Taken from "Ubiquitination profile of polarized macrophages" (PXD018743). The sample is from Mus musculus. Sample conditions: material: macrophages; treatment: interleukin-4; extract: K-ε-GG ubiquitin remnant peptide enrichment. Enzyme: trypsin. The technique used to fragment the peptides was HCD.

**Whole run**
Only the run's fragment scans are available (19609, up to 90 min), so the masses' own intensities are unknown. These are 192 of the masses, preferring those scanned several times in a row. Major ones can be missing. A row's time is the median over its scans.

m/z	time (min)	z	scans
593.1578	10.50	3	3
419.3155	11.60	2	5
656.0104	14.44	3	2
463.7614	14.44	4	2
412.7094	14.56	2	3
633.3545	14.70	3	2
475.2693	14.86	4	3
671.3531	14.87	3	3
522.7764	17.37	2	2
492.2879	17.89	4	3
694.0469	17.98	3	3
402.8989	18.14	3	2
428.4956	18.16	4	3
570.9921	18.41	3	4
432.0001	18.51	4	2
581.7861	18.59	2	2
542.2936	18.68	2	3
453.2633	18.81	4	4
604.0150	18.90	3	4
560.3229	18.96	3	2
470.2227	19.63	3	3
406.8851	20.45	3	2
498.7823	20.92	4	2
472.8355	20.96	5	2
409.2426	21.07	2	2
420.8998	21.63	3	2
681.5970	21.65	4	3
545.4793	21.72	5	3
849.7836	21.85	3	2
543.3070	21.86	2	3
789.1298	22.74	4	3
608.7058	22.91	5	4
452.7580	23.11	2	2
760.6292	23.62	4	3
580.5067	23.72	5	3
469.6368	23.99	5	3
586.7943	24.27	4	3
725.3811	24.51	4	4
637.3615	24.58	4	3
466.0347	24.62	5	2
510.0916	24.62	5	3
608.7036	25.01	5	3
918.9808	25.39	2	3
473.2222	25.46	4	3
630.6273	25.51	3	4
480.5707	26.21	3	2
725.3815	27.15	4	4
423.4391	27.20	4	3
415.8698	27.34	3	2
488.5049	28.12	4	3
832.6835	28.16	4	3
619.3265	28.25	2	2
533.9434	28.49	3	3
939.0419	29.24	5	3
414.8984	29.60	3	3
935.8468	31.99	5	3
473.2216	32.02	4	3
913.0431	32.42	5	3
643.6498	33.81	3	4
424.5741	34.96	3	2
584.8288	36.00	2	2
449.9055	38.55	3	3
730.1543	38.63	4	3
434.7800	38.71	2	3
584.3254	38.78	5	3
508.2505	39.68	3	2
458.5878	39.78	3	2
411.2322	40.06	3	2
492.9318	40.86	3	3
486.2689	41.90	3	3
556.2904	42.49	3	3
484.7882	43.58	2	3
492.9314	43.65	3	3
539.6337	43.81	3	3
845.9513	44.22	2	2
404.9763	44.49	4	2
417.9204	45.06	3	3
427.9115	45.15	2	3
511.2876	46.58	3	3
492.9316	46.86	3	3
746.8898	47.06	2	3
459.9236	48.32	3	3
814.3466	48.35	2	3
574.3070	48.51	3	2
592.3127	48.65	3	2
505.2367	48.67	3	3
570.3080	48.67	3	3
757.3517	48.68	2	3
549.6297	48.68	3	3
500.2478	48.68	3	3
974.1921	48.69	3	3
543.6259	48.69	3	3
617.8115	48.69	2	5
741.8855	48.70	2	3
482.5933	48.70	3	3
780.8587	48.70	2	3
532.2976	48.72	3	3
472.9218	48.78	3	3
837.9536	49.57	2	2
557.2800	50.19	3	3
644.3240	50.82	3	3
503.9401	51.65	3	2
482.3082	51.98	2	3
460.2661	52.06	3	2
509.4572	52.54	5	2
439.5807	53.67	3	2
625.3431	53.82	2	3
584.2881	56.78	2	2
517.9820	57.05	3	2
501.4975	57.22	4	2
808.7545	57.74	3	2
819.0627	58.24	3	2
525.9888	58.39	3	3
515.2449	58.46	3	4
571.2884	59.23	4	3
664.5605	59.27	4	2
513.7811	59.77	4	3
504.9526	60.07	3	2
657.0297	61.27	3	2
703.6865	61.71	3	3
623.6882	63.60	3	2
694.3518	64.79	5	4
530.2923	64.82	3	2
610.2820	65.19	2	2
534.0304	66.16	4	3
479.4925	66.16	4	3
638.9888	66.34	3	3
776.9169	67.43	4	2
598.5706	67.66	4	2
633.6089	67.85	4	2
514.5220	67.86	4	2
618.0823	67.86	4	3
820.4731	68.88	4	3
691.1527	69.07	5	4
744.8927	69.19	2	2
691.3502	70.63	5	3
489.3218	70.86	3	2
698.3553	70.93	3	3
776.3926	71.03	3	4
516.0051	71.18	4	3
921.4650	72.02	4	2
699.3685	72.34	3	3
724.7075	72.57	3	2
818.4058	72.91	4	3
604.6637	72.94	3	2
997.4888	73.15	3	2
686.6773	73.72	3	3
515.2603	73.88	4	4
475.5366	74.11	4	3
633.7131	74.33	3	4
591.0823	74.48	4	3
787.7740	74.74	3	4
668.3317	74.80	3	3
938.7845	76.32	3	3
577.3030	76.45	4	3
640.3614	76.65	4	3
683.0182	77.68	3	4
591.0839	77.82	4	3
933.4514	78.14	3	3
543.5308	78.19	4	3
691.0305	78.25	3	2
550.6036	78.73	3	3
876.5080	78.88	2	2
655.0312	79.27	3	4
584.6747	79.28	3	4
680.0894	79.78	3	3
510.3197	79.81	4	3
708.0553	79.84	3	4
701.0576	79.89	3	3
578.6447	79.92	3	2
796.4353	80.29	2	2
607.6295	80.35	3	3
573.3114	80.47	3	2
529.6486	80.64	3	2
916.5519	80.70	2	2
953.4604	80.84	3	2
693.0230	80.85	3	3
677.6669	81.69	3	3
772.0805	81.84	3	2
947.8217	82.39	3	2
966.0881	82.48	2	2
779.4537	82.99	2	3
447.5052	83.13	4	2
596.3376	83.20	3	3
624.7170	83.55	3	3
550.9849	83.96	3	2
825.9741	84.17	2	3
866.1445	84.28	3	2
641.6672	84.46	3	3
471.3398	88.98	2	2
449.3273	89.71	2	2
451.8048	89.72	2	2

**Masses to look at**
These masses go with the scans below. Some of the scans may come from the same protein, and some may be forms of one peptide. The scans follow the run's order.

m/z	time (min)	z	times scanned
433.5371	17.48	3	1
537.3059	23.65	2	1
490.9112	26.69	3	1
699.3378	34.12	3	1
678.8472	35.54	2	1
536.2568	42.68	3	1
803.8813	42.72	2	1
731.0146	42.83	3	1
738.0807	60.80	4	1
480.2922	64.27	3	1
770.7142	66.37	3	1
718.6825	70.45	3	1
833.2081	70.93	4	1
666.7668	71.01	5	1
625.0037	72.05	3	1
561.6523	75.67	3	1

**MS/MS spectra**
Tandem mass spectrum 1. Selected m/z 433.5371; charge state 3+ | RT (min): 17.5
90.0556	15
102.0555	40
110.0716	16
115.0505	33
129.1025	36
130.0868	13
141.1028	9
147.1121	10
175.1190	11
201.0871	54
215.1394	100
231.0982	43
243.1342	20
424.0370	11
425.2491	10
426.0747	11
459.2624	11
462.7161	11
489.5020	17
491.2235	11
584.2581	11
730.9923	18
What it could be: no peptide assigned

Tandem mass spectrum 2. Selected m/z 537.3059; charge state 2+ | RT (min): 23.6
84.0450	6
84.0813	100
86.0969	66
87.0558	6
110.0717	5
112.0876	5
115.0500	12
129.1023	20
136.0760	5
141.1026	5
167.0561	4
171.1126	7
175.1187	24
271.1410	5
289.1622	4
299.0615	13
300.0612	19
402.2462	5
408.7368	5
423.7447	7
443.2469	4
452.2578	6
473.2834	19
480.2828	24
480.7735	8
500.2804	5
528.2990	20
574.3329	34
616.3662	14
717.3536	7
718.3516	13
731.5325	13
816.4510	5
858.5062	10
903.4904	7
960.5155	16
What it could be:
1. LGSK(gg)TALNR: 0.99
Source protein: Kinase D-interacting substrate of 220 kDa (Kidins220, E9Q9B7)
Annotation: 175.1187: y1 | 289.1622: y2 | 402.2462: y3 | 473.2834: y4 | 574.3329: y5 | 408.7368: y6++ | 903.4904: y7 | 452.2578: y7++ | 960.5155: y8 | 480.7735: y8++ | 171.1126: b2 | 500.2804: b4 | 443.2469: y7-H2O++ | 528.2990: p-H2O++ | 86.0969: imm(L/I) | 87.0558: imm(N) | 112.0876: imm(R-NH3)

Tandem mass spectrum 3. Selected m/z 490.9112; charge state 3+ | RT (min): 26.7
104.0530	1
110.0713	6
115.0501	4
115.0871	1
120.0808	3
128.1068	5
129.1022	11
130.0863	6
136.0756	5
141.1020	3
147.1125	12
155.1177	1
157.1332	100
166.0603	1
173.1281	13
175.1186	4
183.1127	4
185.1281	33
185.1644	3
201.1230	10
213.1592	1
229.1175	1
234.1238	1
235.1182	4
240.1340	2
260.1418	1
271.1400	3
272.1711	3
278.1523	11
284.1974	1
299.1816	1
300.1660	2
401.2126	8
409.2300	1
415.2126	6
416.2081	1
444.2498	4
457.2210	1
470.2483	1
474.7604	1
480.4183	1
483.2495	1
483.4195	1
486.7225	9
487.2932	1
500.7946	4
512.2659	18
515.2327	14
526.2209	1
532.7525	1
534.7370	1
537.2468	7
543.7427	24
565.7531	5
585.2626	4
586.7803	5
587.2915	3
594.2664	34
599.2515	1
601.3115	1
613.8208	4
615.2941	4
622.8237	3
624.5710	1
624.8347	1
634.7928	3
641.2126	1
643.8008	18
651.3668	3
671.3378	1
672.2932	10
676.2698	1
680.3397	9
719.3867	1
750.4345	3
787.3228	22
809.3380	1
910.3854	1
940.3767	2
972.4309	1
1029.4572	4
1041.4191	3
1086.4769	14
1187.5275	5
What it could be:
1. AIVTGK(gg)DC(cam)PHMK: 0.99
Source protein: Engulfment and cell motility protein 2 (Elmo2, Q8BHL5)
Annotation: 147.1125: y1 | 278.1523: y2 | 415.2126: y3 | 512.2659: y4 | 672.2932: y5 | 787.3228: y6 | 1029.4572: y7 | 515.2327: y7++ | 1086.4769: y8 | 543.7427: y8++ | 1187.5275: y9 | 594.2664: y9++ | 643.8008: y10++ | 185.1281: b2 | 284.1974: b3 | 129.1022: y1-H2O | 130.0863: y1-NH3 | 260.1418: y2-H2O | 534.7370: y8-H2O++ | 585.2626: y9-H2O++ | 634.7928: y10-H2O++ | 157.1332: a2 | 173.1281: int VT-CO | 183.1127: int VT-H2O | 185.1644: int IV-CO | 201.1230: int VT | 213.1592: int IV | 235.1182: int PH | 272.1711: int GK(gg)-CO | 300.1660: int GK(gg) | 401.2126: int TGK(gg) | 104.0530: imm(M) | 110.0713: imm(H)

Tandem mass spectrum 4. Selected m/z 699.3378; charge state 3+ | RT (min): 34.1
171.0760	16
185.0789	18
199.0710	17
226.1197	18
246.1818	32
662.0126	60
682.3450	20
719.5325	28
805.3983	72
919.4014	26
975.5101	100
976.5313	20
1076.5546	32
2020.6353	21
What it could be:
1. TGSEEVTSQTTGIDSK(gg)DVK: 0.90
Source protein: Uncharacterized protein (1810009N02Rik, Q9D927)
Annotation: 246.1818: y2 | 805.3983: y6 | 975.5101: y8 | 1076.5546: y9 | 919.4014: b9

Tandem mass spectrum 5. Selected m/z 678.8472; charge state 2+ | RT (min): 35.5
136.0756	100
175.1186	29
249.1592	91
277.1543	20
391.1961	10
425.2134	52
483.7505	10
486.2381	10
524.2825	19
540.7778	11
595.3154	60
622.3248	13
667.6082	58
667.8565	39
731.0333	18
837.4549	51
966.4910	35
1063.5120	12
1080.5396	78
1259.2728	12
What it could be:
1. YLNEK(gg)AVSYR: 0.99
Source protein: Phosphatidylinositol-binding clathrin assembly protein (Picalm, Q7M6Y3)
Annotation: 175.1186: y1 | 425.2134: y3 | 524.2825: y4 | 595.3154: y5 | 837.4549: y6 | 966.4910: y7 | 483.7505: y7++ | 1080.5396: y8 | 540.7778: y8++ | 277.1543: b2 | 391.1961: b3 | 1063.5120: y8-NH3 | 249.1592: a2 | 136.0756: imm(Y)

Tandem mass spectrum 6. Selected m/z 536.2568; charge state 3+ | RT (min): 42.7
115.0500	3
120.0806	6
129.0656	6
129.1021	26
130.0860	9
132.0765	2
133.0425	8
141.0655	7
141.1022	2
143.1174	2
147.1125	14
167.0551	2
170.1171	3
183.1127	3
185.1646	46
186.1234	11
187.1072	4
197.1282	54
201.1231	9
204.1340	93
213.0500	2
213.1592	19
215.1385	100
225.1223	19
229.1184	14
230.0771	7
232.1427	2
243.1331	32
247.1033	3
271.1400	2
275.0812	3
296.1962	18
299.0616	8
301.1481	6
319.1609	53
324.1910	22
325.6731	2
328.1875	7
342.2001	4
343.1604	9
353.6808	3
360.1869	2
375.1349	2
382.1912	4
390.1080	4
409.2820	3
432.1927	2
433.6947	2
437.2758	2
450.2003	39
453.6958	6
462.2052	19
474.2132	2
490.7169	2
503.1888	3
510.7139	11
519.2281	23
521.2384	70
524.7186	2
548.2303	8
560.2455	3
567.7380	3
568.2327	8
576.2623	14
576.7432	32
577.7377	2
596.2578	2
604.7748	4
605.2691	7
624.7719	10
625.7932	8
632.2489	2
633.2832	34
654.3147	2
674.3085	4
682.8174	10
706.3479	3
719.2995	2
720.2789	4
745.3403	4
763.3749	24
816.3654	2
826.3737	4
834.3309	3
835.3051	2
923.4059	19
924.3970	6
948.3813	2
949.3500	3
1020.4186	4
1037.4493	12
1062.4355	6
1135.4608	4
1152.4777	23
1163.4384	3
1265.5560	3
What it could be:
1. ELVLDNC(cam)K(gg)AMDGK: 0.99
Source protein: Acidic leucine-rich nuclear phosphoprotein 32 family member B (Anp32b, Q9EST5)
Annotation: 147.1125: y1 | 204.1340: y2 | 319.1609: y3 | 450.2003: y4 | 521.2384: y5 | 763.3749: y6 | 382.1912: y6++ | 923.4059: y7 | 462.2052: y7++ | 1037.4493: y8 | 519.2281: y8++ | 1152.4777: y9 | 576.7432: y9++ | 1265.5560: y10 | 633.2832: y10++ | 682.8174: y11++ | 243.1331: b2 | 342.2001: b3 | 129.1021: y1-H2O | 130.0860: y1-NH3 | 186.1234: y2-H2O | 187.1072: y2-NH3 | 301.1481: y3-H2O | 432.1927: y4-H2O | 453.6958: y7-NH3++ | 1020.4186: y8-NH3 | 510.7139: y8-NH3++ | 567.7380: y9-H2O++ | 568.2327: y9-NH3++ | 624.7719: y10-NH3++ | 674.3085: y11-NH3++ | 225.1223: b2-H2O | 324.1910: b3-H2O | 437.2758: b4-H2O | 826.3737: b7-H2O | 215.1385: a2 | 185.1646: int LV-CO | 201.1231: int LD-CO | 213.1592: int LV | 229.1184: int LD | 230.0771: int DN | 275.0812: int NC(cam) | 328.1875: int VLD | 343.1604: int LDN | 375.1349: int AMDG | 390.1080: int DNC(cam) | 474.2132: int C(cam)K(gg)A | 503.1888: int LDNC(cam) | 560.2455: int K(gg)AMD | 632.2489: int DNC(cam)K(gg) | 133.0425: imm(C(cam))

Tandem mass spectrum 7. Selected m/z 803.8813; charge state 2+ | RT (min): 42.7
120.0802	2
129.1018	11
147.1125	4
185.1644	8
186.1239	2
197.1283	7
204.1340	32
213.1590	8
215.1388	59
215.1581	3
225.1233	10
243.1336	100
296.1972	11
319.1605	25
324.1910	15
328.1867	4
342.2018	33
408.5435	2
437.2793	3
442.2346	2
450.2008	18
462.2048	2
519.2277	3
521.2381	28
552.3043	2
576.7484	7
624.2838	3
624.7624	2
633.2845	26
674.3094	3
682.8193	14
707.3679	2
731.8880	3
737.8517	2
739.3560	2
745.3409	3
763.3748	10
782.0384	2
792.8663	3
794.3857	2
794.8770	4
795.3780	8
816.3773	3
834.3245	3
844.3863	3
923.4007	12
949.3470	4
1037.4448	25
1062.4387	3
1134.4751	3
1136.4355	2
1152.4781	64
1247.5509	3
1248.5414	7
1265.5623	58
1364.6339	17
Same neutral mass as scan 6, in a different charge state and at about the same time. Recurring here: scan 6's y7, y7++, y8, y8++, y9, y10, y10++ and y11++.
What it could be:
1. ELVLDNC(cam)K(gg)AMDGK: 0.99
Source protein: Acidic leucine-rich nuclear phosphoprotein 32 family member B (Anp32b, Q9EST5)
Annotation: 147.1125: y1 | 204.1340: y2 | 319.1605: y3 | 450.2008: y4 | 521.2381: y5 | 763.3748: y6 | 923.4007: y7 | 462.2048: y7++ | 1037.4448: y8 | 519.2277: y8++ | 1152.4781: y9 | 1265.5623: y10 | 633.2845: y10++ | 1364.6339: y11 | 682.8193: y11++ | 739.3560: y12++ | 243.1336: b2 | 342.2018: b3 | 844.3863: b7 | 129.1018: y1-H2O | 186.1239: y2-H2O | 1134.4751: y9-H2O | 1247.5509: y10-H2O | 1248.5414: y10-NH3 | 624.2838: y10-H2O++ | 674.3094: y11-NH3++ | 225.1233: b2-H2O | 324.1910: b3-H2O | 437.2793: b4-H2O | 552.3043: b5-H2O | 215.1388: a2 | 794.8770: p-H2O++ | 185.1644: int LV-CO | 213.1590: int LV | 328.1867: int VLD

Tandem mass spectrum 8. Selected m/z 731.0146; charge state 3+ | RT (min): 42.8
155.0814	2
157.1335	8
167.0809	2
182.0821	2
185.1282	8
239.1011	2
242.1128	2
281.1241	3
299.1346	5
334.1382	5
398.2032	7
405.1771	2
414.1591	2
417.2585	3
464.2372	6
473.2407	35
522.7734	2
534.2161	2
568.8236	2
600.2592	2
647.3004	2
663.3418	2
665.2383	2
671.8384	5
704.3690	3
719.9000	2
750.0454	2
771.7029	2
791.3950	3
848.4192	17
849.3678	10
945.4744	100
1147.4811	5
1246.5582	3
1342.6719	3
What it could be:
1. IAFDAESDPSNVPGSGTEK(gg)R: 0.90
Source protein: Engulfment and cell motility protein 2 (Elmo2, Q8BHL5)
Annotation: 417.2585: y2 | 704.3690: y5 | 791.3950: y6 | 848.4192: y7 | 945.4744: y8 | 473.2407: y8++ | 522.7734: y9++ | 1342.6719: y12 | 671.8384: y12++ | 185.1282: b2 | 647.3004: b6 | 849.3678: b8 | 1147.4811: b11 | 1246.5582: b12 | 464.2372: y8-H2O++ | 157.1335: a2 | 155.0814: int PG | 242.1128: int PGS | 281.1241: int PSN-H2O | 299.1346: int PSN | 334.1382: int AFD | 398.2032: int PSNV | 405.1771: int AFDA | 414.1591: int DPSN

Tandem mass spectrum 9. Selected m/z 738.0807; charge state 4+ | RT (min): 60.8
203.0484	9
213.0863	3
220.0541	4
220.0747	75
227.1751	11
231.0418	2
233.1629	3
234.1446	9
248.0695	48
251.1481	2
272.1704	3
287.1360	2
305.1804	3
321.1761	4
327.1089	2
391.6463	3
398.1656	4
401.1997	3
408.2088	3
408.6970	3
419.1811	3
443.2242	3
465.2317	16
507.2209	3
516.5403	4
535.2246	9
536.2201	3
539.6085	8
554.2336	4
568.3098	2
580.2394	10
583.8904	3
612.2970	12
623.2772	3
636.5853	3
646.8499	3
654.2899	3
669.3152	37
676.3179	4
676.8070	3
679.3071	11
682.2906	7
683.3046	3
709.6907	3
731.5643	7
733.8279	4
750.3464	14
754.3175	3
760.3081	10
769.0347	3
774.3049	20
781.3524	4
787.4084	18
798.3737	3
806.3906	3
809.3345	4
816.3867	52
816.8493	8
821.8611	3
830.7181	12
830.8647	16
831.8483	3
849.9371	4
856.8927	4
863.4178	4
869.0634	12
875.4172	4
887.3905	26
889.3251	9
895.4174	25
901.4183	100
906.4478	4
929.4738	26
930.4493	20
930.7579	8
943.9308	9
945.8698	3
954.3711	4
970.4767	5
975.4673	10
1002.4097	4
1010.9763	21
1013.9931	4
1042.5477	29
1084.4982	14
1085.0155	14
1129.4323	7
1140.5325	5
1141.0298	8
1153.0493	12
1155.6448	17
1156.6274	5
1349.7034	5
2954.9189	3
What it could be:
1. C(cam)SPDGQHFAC(cam)TDSHGHLLIFGFGSSSK: 0.99
Source protein: PH-interacting protein (Phip, Q8VDD9)
Annotation: 234.1446: y2 | 321.1761: y3 | 408.2088: y4 | 465.2317: y5 | 612.2970: y6 | 669.3152: y7 | 816.3867: y8 | 408.6970: y8++ | 929.4738: y9 | 1042.5477: y10 | 1155.6448: y11 | 646.8499: y12++ | 1349.7034: y13 | 787.4084: y15++ | 975.4673: y18++ | 1010.9763: y19++ | 1084.4982: y20++ | 1153.0493: y21++ | 769.0347: y21+++ | 830.7181: y23+++ | 869.0634: y24+++ | 901.4183: y25+++ | 676.3179: y25++++ | 248.0695: b2 | 391.6463: b7++ | 954.3711: b17++ | 636.5853: b17+++ | 798.3737: y8-H2O | 327.1089: b3-H2O | 889.3251: b16-NH3++ | 945.8698: b17-NH3++ | 1002.4097: b18-NH3++ | 220.0747: a2 | 733.8279: p-NH3++++ | 213.0863: int PD | 227.1751: int LL | 251.1481: int HL | 398.1656: int PDGQ | 535.2246: int PDGQH | 682.2906: int PDGQHF

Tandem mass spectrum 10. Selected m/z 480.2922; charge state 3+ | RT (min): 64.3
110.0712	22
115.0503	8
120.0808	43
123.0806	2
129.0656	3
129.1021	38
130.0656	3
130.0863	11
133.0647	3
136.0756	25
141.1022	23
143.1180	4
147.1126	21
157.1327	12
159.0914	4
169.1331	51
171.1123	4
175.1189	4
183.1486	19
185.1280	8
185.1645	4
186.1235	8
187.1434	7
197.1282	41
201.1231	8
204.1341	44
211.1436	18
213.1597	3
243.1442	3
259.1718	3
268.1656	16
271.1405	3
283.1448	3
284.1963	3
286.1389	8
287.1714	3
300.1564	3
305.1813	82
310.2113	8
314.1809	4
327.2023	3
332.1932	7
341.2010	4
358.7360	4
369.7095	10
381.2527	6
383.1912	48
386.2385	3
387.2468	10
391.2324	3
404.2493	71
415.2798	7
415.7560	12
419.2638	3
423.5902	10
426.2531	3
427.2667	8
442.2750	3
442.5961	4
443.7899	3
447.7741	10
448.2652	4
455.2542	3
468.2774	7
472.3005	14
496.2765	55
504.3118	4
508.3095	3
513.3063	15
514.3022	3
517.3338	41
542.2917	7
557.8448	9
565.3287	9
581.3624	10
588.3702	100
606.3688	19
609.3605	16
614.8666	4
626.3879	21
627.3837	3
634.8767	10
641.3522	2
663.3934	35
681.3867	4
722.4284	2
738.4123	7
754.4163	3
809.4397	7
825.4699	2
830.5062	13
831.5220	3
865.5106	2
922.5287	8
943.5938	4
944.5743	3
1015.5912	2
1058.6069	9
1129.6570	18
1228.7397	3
What it could be:
1. IPVADIK(gg)AIVTGK: 0.99
Source protein: Engulfment and cell motility protein 2 (Elmo2, Q8BHL5)
Annotation: 147.1126: y1 | 204.1341: y2 | 305.1813: y3 | 404.2493: y4 | 517.3338: y5 | 259.1718: y5++ | 588.3702: y6 | 830.5062: y7 | 415.7560: y7++ | 943.5938: y8 | 472.3005: y8++ | 1129.6570: y10 | 565.3287: y10++ | 614.8666: y11++ | 663.3934: y12++ | 442.5961: y12+++ | 211.1436: b2 | 310.2113: b3 | 381.2527: b4 | 496.2765: b5 | 609.3605: b6 | 426.2531: b7++ | 922.5287: b8 | 129.1021: y1-H2O | 130.0863: y1-NH3 | 186.1235: y2-H2O | 287.1714: y3-H2O | 386.2385: y4-H2O | 183.1486: a2 | 468.2774: a5 | 581.3624: a6 | 143.1180: int VA-CO | 157.1327: int AI-CO | 169.1331: int PV-CO | 171.1123: int VA | 185.1280: int AI | 185.1645: int IV-CO | 197.1282: int PV | 201.1231: int VT | 213.1597: int IV | 268.1656: int PVA | 284.1963: int AIV | 286.1389: int VAD | 300.1564: int ADI | 314.1809: int K(gg)A | 383.1912: int PVAD | 427.2667: int IK(gg)A | 542.2917: int ADIK(gg) | 738.4123: int PVADIK(gg)

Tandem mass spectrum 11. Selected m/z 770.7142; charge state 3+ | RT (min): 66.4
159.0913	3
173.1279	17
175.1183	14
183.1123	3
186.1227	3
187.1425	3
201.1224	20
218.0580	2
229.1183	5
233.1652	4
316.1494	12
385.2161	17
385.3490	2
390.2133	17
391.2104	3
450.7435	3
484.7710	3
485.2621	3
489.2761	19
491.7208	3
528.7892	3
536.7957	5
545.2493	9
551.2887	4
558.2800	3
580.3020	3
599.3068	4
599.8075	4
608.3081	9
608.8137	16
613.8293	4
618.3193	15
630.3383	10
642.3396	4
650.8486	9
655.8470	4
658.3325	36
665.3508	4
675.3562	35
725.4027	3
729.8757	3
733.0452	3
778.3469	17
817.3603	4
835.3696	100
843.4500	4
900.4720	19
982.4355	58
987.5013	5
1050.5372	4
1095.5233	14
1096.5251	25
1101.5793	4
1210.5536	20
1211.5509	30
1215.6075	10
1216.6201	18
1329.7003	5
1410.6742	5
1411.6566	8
What it could be:
1. RLDC(cam)LK(gg)SLDLFGC(cam)EVTNR: 0.99
Source protein: Acidic leucine-rich nuclear phosphoprotein 32 family member B (Anp32b, Q9EST5)
Annotation: 175.1183: y1 | 390.2133: y3 | 489.2761: y4 | 618.3193: y5 | 778.3469: y6 | 835.3696: y7 | 982.4355: y8 | 491.7208: y8++ | 1095.5233: y9 | 1210.5536: y10 | 1410.6742: y12 | 385.2161: b3 | 545.2493: b4 | 658.3325: b5 | 900.4720: b6 | 450.7435: b6++ | 987.5013: b7 | 1215.6075: b9 | 608.3081: b9++ | 817.3603: y7-H2O | 599.3068: b9-H2O++ | 599.8075: b9-NH3++ | 655.8470: b10-H2O++ | 729.8757: b11-NH3++ | 630.3383: a5 | 173.1279: int SL-CO | 183.1123: int SL-H2O | 201.1224: int SL | 218.0580: int GC(cam) | 229.1183: int LD | 316.1494: int SLD | 1211.5509: y10 isotope

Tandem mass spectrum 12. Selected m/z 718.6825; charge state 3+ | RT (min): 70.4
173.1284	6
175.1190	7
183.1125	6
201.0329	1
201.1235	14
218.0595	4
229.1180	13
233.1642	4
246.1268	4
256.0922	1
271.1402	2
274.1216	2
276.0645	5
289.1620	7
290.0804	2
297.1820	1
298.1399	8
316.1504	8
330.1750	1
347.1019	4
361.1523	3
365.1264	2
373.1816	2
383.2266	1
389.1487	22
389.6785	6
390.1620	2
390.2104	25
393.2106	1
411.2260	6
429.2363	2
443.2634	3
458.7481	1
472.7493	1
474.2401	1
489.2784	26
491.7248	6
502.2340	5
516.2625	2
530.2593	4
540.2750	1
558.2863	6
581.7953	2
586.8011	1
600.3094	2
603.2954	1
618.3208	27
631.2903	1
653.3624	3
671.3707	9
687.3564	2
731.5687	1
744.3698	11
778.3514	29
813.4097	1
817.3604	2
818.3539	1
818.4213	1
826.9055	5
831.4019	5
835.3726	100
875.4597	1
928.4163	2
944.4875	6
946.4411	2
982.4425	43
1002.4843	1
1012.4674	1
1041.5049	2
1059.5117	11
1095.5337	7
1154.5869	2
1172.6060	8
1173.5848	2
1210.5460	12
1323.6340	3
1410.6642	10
Compared with scan 11, this peptide measures about 156.10 Da lighter. The peaks in common include scan 11's y5, y6, y7, y8, y8++, y9, y10 and y12. Shifted by that mass: scan 11's b3 to 229.1180 (b2 here), b4 to 389.1487 (b3 here), b5 to 502.2340 (b4 here), b6 to 744.3698 (b5 here), b7 to 831.4019 (b6 here).
What it could be:
1. LDC(cam)LK(gg)SLDLFGC(cam)EVTNR: 0.99
Source protein: Acidic leucine-rich nuclear phosphoprotein 32 family member B (Anp32b, Q9EST5)
Annotation: 175.1190: y1 | 289.1620: y2 | 390.2104: y3 | 489.2784: y4 | 618.3208: y5 | 778.3514: y6 | 389.6785: y6++ | 835.3726: y7 | 982.4425: y8 | 491.7248: y8++ | 1095.5337: y9 | 1210.5460: y10 | 1323.6340: y11 | 1410.6642: y12 | 826.9055: y13++ | 229.1180: b2 | 389.1487: b3 | 502.2340: b4 | 744.3698: b5 | 831.4019: b6 | 944.4875: b7 | 472.7493: b7++ | 1059.5117: b8 | 530.2593: b8++ | 1172.6060: b9 | 586.8011: b9++ | 373.1816: y3-NH3 | 600.3094: y5-H2O | 817.3604: y7-H2O | 818.3539: y7-NH3 | 1012.4674: y16-NH3++ | 1041.5049: b8-H2O | 1154.5869: b9-H2O | 201.1235: a2 | 361.1523: a3 | 474.2401: a4 | 218.0595: int GC(cam) | 246.1268: int C(cam)L-CO | 274.1216: int C(cam)L | 276.0645: int DC(cam) | 290.0804: int C(cam)E | 298.1399: int SLD-H2O | 316.1504: int SLD | 330.1750: int K(gg)S | 347.1019: int GC(cam)E | 365.1264: int FGC(cam) | 429.2363: int SLDL | 443.2634: int LK(gg)S | 516.2625: int C(cam)LK(gg) | 558.2863: int K(gg)SLD | 603.2954: int C(cam)LK(gg)S | 631.2903: int DC(cam)LK(gg)

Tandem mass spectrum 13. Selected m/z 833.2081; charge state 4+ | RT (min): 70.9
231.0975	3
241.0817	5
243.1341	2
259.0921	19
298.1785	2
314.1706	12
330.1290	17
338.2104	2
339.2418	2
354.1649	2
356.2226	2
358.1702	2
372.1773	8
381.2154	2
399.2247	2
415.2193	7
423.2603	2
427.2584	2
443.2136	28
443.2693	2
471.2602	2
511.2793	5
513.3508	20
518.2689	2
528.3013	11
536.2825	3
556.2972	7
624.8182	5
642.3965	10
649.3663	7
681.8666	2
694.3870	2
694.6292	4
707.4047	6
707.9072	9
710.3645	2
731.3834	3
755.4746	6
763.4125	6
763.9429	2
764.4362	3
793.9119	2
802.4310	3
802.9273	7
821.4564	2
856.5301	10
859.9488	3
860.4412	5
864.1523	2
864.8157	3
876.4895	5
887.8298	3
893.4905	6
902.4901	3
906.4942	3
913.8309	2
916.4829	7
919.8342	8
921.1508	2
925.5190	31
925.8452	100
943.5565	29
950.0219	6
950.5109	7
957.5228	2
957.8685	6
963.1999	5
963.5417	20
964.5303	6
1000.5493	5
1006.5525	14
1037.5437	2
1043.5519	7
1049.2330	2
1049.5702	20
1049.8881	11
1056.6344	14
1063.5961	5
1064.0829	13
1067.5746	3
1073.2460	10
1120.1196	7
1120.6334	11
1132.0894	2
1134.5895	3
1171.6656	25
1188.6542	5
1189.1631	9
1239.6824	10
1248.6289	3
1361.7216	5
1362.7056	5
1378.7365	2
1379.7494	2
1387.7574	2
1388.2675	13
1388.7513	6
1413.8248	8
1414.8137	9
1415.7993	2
What it could be:
1. LAEELPSLTHLNLSGNNLK(gg)DISTLEPLKR: 0.99
Source protein: Acidic leucine-rich nuclear phosphoprotein 32 family member B (Anp32b, Q9EST5)
Annotation: 513.3508: y4 | 642.3965: y5 | 755.4746: y6 | 856.5301: y7 | 943.5565: y8 | 1056.6344: y9 | 1171.6656: y10 | 1413.8248: y11 | 707.4047: y11++ | 763.9429: y12++ | 906.4942: y15++ | 950.0219: y16++ | 1006.5525: y17++ | 1063.5961: y18++ | 1120.1196: y19++ | 1188.6542: y20++ | 864.1523: y22+++ | 1387.7574: y24++ | 925.5190: y24+++ | 963.1999: y25+++ | 1049.2330: y27+++ | 314.1706: b3 | 443.2136: b4 | 556.2972: b5 | 1378.7365: y24-H2O++ | 950.5109: b18-NH3++ | 415.2193: a4 | 528.3013: a5 | 298.1785: int LPS | 330.1290: int AEE | 339.2418: int PLK | 354.1649: int EEL-H2O | 372.1773: int EEL | 399.2247: int PSLT | 536.2825: int PSLTH | 649.3663: int PSLTHL | 707.9072: y11++ isotope | 925.8452: y24+++ isotope | 1189.1631: y20++ isotope

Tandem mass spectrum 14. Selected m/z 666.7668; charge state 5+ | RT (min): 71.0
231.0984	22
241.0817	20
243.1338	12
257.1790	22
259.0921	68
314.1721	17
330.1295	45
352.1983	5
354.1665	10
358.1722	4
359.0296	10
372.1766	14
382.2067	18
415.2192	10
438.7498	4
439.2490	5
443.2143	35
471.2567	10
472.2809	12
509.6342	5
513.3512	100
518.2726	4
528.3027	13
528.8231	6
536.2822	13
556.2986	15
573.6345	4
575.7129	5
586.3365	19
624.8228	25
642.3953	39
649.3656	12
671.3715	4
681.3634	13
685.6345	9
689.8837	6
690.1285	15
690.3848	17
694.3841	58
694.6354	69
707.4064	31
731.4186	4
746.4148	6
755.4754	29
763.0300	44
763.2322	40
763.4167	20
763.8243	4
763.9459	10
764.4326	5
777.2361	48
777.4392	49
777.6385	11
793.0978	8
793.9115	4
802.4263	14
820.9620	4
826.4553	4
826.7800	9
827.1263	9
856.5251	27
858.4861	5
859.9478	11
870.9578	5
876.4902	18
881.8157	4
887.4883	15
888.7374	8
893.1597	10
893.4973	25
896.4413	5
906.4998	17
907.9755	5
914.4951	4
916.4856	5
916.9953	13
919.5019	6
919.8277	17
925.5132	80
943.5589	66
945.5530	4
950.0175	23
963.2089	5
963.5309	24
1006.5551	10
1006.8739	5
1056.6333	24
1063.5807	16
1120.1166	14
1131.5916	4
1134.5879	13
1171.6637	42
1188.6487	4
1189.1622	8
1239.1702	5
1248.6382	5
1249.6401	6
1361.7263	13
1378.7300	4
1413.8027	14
The same neutral mass as scan 13, at another charge and at about the same time. Recurring here: that scan's y15++, y16++, y17++, y18++, y19++, y20++, y24+++ and y25+++.
What it could be:
1. LAEELPSLTHLNLSGNNLK(gg)DISTLEPLKR: 0.99
Source protein: Acidic leucine-rich nuclear phosphoprotein 32 family member B (Anp32b, Q9EST5)
Annotation: 513.3512: y4 | 257.1790: y4++ | 642.3953: y5 | 755.4754: y6 | 856.5251: y7 | 943.5589: y8 | 472.2809: y8++ | 1056.6333: y9 | 528.8231: y9++ | 1171.6637: y10 | 586.3365: y10++ | 1413.8027: y11 | 707.4064: y11++ | 763.9459: y12++ | 509.6342: y12+++ | 820.9620: y13++ | 906.4998: y15++ | 950.0175: y16++ | 1006.5551: y17++ | 671.3715: y17+++ | 1063.5807: y18++ | 1120.1166: y19++ | 1188.6487: y20++ | 1239.1702: y21++ | 826.4553: y21+++ | 893.1597: y23+++ | 925.5132: y24+++ | 963.2089: y25+++ | 314.1721: b3 | 443.2143: b4 | 556.2986: b5 | 415.2192: a4 | 528.3027: a5 | 231.0984: int EE-CO | 241.0817: int EE-H2O | 243.1338: int EL | 259.0921: int EE | 330.1295: int AEE | 352.1983: int LTH | 354.1665: int EEL-H2O | 358.1722: int K(gg)D | 372.1766: int EEL | 471.2567: int LK(gg)D | 536.2822: int PSLTH | 649.3656: int PSLTHL | 893.4973: y23+++ isotope

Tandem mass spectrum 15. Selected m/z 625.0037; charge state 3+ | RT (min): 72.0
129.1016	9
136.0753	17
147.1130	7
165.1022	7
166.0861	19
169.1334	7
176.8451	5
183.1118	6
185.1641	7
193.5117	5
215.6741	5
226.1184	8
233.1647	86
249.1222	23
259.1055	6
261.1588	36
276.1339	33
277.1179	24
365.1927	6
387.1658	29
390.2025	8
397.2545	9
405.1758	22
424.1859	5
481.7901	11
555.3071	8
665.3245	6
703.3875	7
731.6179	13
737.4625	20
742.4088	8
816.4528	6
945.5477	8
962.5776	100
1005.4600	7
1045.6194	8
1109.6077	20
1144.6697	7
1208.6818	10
What it could be:
1. IFEFQVM(ox)PQLLNHLK: 0.99
Source protein: Programmed cell death protein 2 (Pdcd2, P46718)
Annotation: 147.1130: y1 | 397.2545: y3 | 737.4625: y6 | 962.5776: y8 | 481.7901: y8++ | 1109.6077: y9 | 555.3071: y9++ | 1208.6818: y10 | 742.4088: y12++ | 261.1588: b2 | 390.2025: b3 | 665.3245: b5 | 129.1016: y1-H2O | 945.5477: y8-NH3 | 233.1647: a2 | 226.1184: int PQ | 249.1222: int FE-CO | 259.1055: int FE-H2O | 276.1339: int FQ | 277.1179: int FE | 365.1927: int LNH | 387.1658: int EFQ-H2O | 405.1758: int EFQ | 424.1859: int FEF | 703.3875: int PQLLNH

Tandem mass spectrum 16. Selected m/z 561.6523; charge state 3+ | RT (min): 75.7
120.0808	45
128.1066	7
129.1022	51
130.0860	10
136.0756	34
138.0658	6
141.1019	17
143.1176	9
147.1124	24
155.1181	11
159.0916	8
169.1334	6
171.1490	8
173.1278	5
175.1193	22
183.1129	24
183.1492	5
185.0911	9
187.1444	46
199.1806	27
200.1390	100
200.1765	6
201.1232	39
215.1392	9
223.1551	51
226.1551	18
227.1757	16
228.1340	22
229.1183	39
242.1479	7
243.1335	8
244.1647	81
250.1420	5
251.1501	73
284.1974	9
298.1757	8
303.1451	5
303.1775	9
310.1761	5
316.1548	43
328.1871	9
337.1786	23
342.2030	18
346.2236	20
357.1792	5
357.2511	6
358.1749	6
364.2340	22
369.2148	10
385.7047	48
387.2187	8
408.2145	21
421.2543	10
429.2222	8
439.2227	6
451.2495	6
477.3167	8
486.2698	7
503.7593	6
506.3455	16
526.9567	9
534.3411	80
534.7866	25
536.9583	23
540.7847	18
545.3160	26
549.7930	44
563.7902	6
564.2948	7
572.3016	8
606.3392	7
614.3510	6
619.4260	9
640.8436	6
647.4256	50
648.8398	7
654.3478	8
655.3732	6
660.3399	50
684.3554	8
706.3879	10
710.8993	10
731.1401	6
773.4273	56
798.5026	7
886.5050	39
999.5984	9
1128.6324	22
What it could be:
1. NIEVVELLLDK(gg)GAR: 0.99
Source protein: Kinase D-interacting substrate of 220 kDa (Kidins220, E9Q9B7)
Annotation: 175.1193: y1 | 303.1775: y3 | 545.3160: y4 | 660.3399: y5 | 773.4273: y6 | 387.2187: y6++ | 886.5050: y7 | 999.5984: y8 | 1128.6324: y9 | 614.3510: y10++ | 228.1340: b2 | 357.1792: b3 | 684.3554: b6 | 655.3732: y11-NH3++ | 439.2227: b4-NH3 | 710.8993: b12-NH3++ | 200.1390: a2 | 310.1761: int EVV-H2O | 328.1871: int EVV | 342.2030: int IEV

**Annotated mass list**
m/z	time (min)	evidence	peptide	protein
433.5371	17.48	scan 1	unlabelled	-
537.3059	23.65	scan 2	LGSK(gg)TALNR	Kidins220
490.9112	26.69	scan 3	AIVTGK(gg)DC(cam)PHMK	Elmo2
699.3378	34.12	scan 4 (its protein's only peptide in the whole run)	TGSEEVTSQTTGIDSK(gg)DVK	Uncharacterized protein (Q9D927) (rests on one peptide)
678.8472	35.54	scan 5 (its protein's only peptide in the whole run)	YLNEK(gg)AVSYR	Picalm (rests on one peptide)
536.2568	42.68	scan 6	ELVLDNC(cam)K(gg)AMDGK	Anp32b
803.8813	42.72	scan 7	ELVLDNC(cam)K(gg)AMDGK	Anp32b
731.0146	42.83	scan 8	IAFDAESDPSNVPGSGTEK(gg)R	Elmo2
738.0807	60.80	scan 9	C(cam)SPDGQHFAC(cam)TDSHGHLLIFGFGSSSK	Phip
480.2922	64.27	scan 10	IPVADIK(gg)AIVTGK	Elmo2
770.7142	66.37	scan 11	RLDC(cam)LK(gg)SLDLFGC(cam)EVTNR	Anp32b
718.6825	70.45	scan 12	LDC(cam)LK(gg)SLDLFGC(cam)EVTNR	Anp32b
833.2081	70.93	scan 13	LAEELPSLTHLNLSGNNLK(gg)DISTLEPLKR	Anp32b
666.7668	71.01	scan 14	LAEELPSLTHLNLSGNNLK(gg)DISTLEPLKR	Anp32b
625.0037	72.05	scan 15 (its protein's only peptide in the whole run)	IFEFQVM(ox)PQLLNHLK	Pdcd2 (rests on one peptide)
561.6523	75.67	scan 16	NIEVVELLLDK(gg)GAR	Kidins220

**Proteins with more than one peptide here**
- Scans 2 and 16: 2 peptides of Kinase D-interacting substrate of 220 kDa (Kidins220, E9Q9B7). These scans cover residues 347-360 and 892-900 of its 1793 residues.
- Scans 3, 8 and 10: 3 peptides of Engulfment and cell motility protein 2 (Elmo2, Q8BHL5). These scans cover residues 334-353 and 613-631 of its 732 residues.
- Scans 6, 7, 11, 12, 13 and 14: 4 peptides of Acidic leucine-rich nuclear phosphoprotein 32 family member B (Anp32b, Q9EST5). These scans cover residues 21-33 and 83-128 of its 272 residues.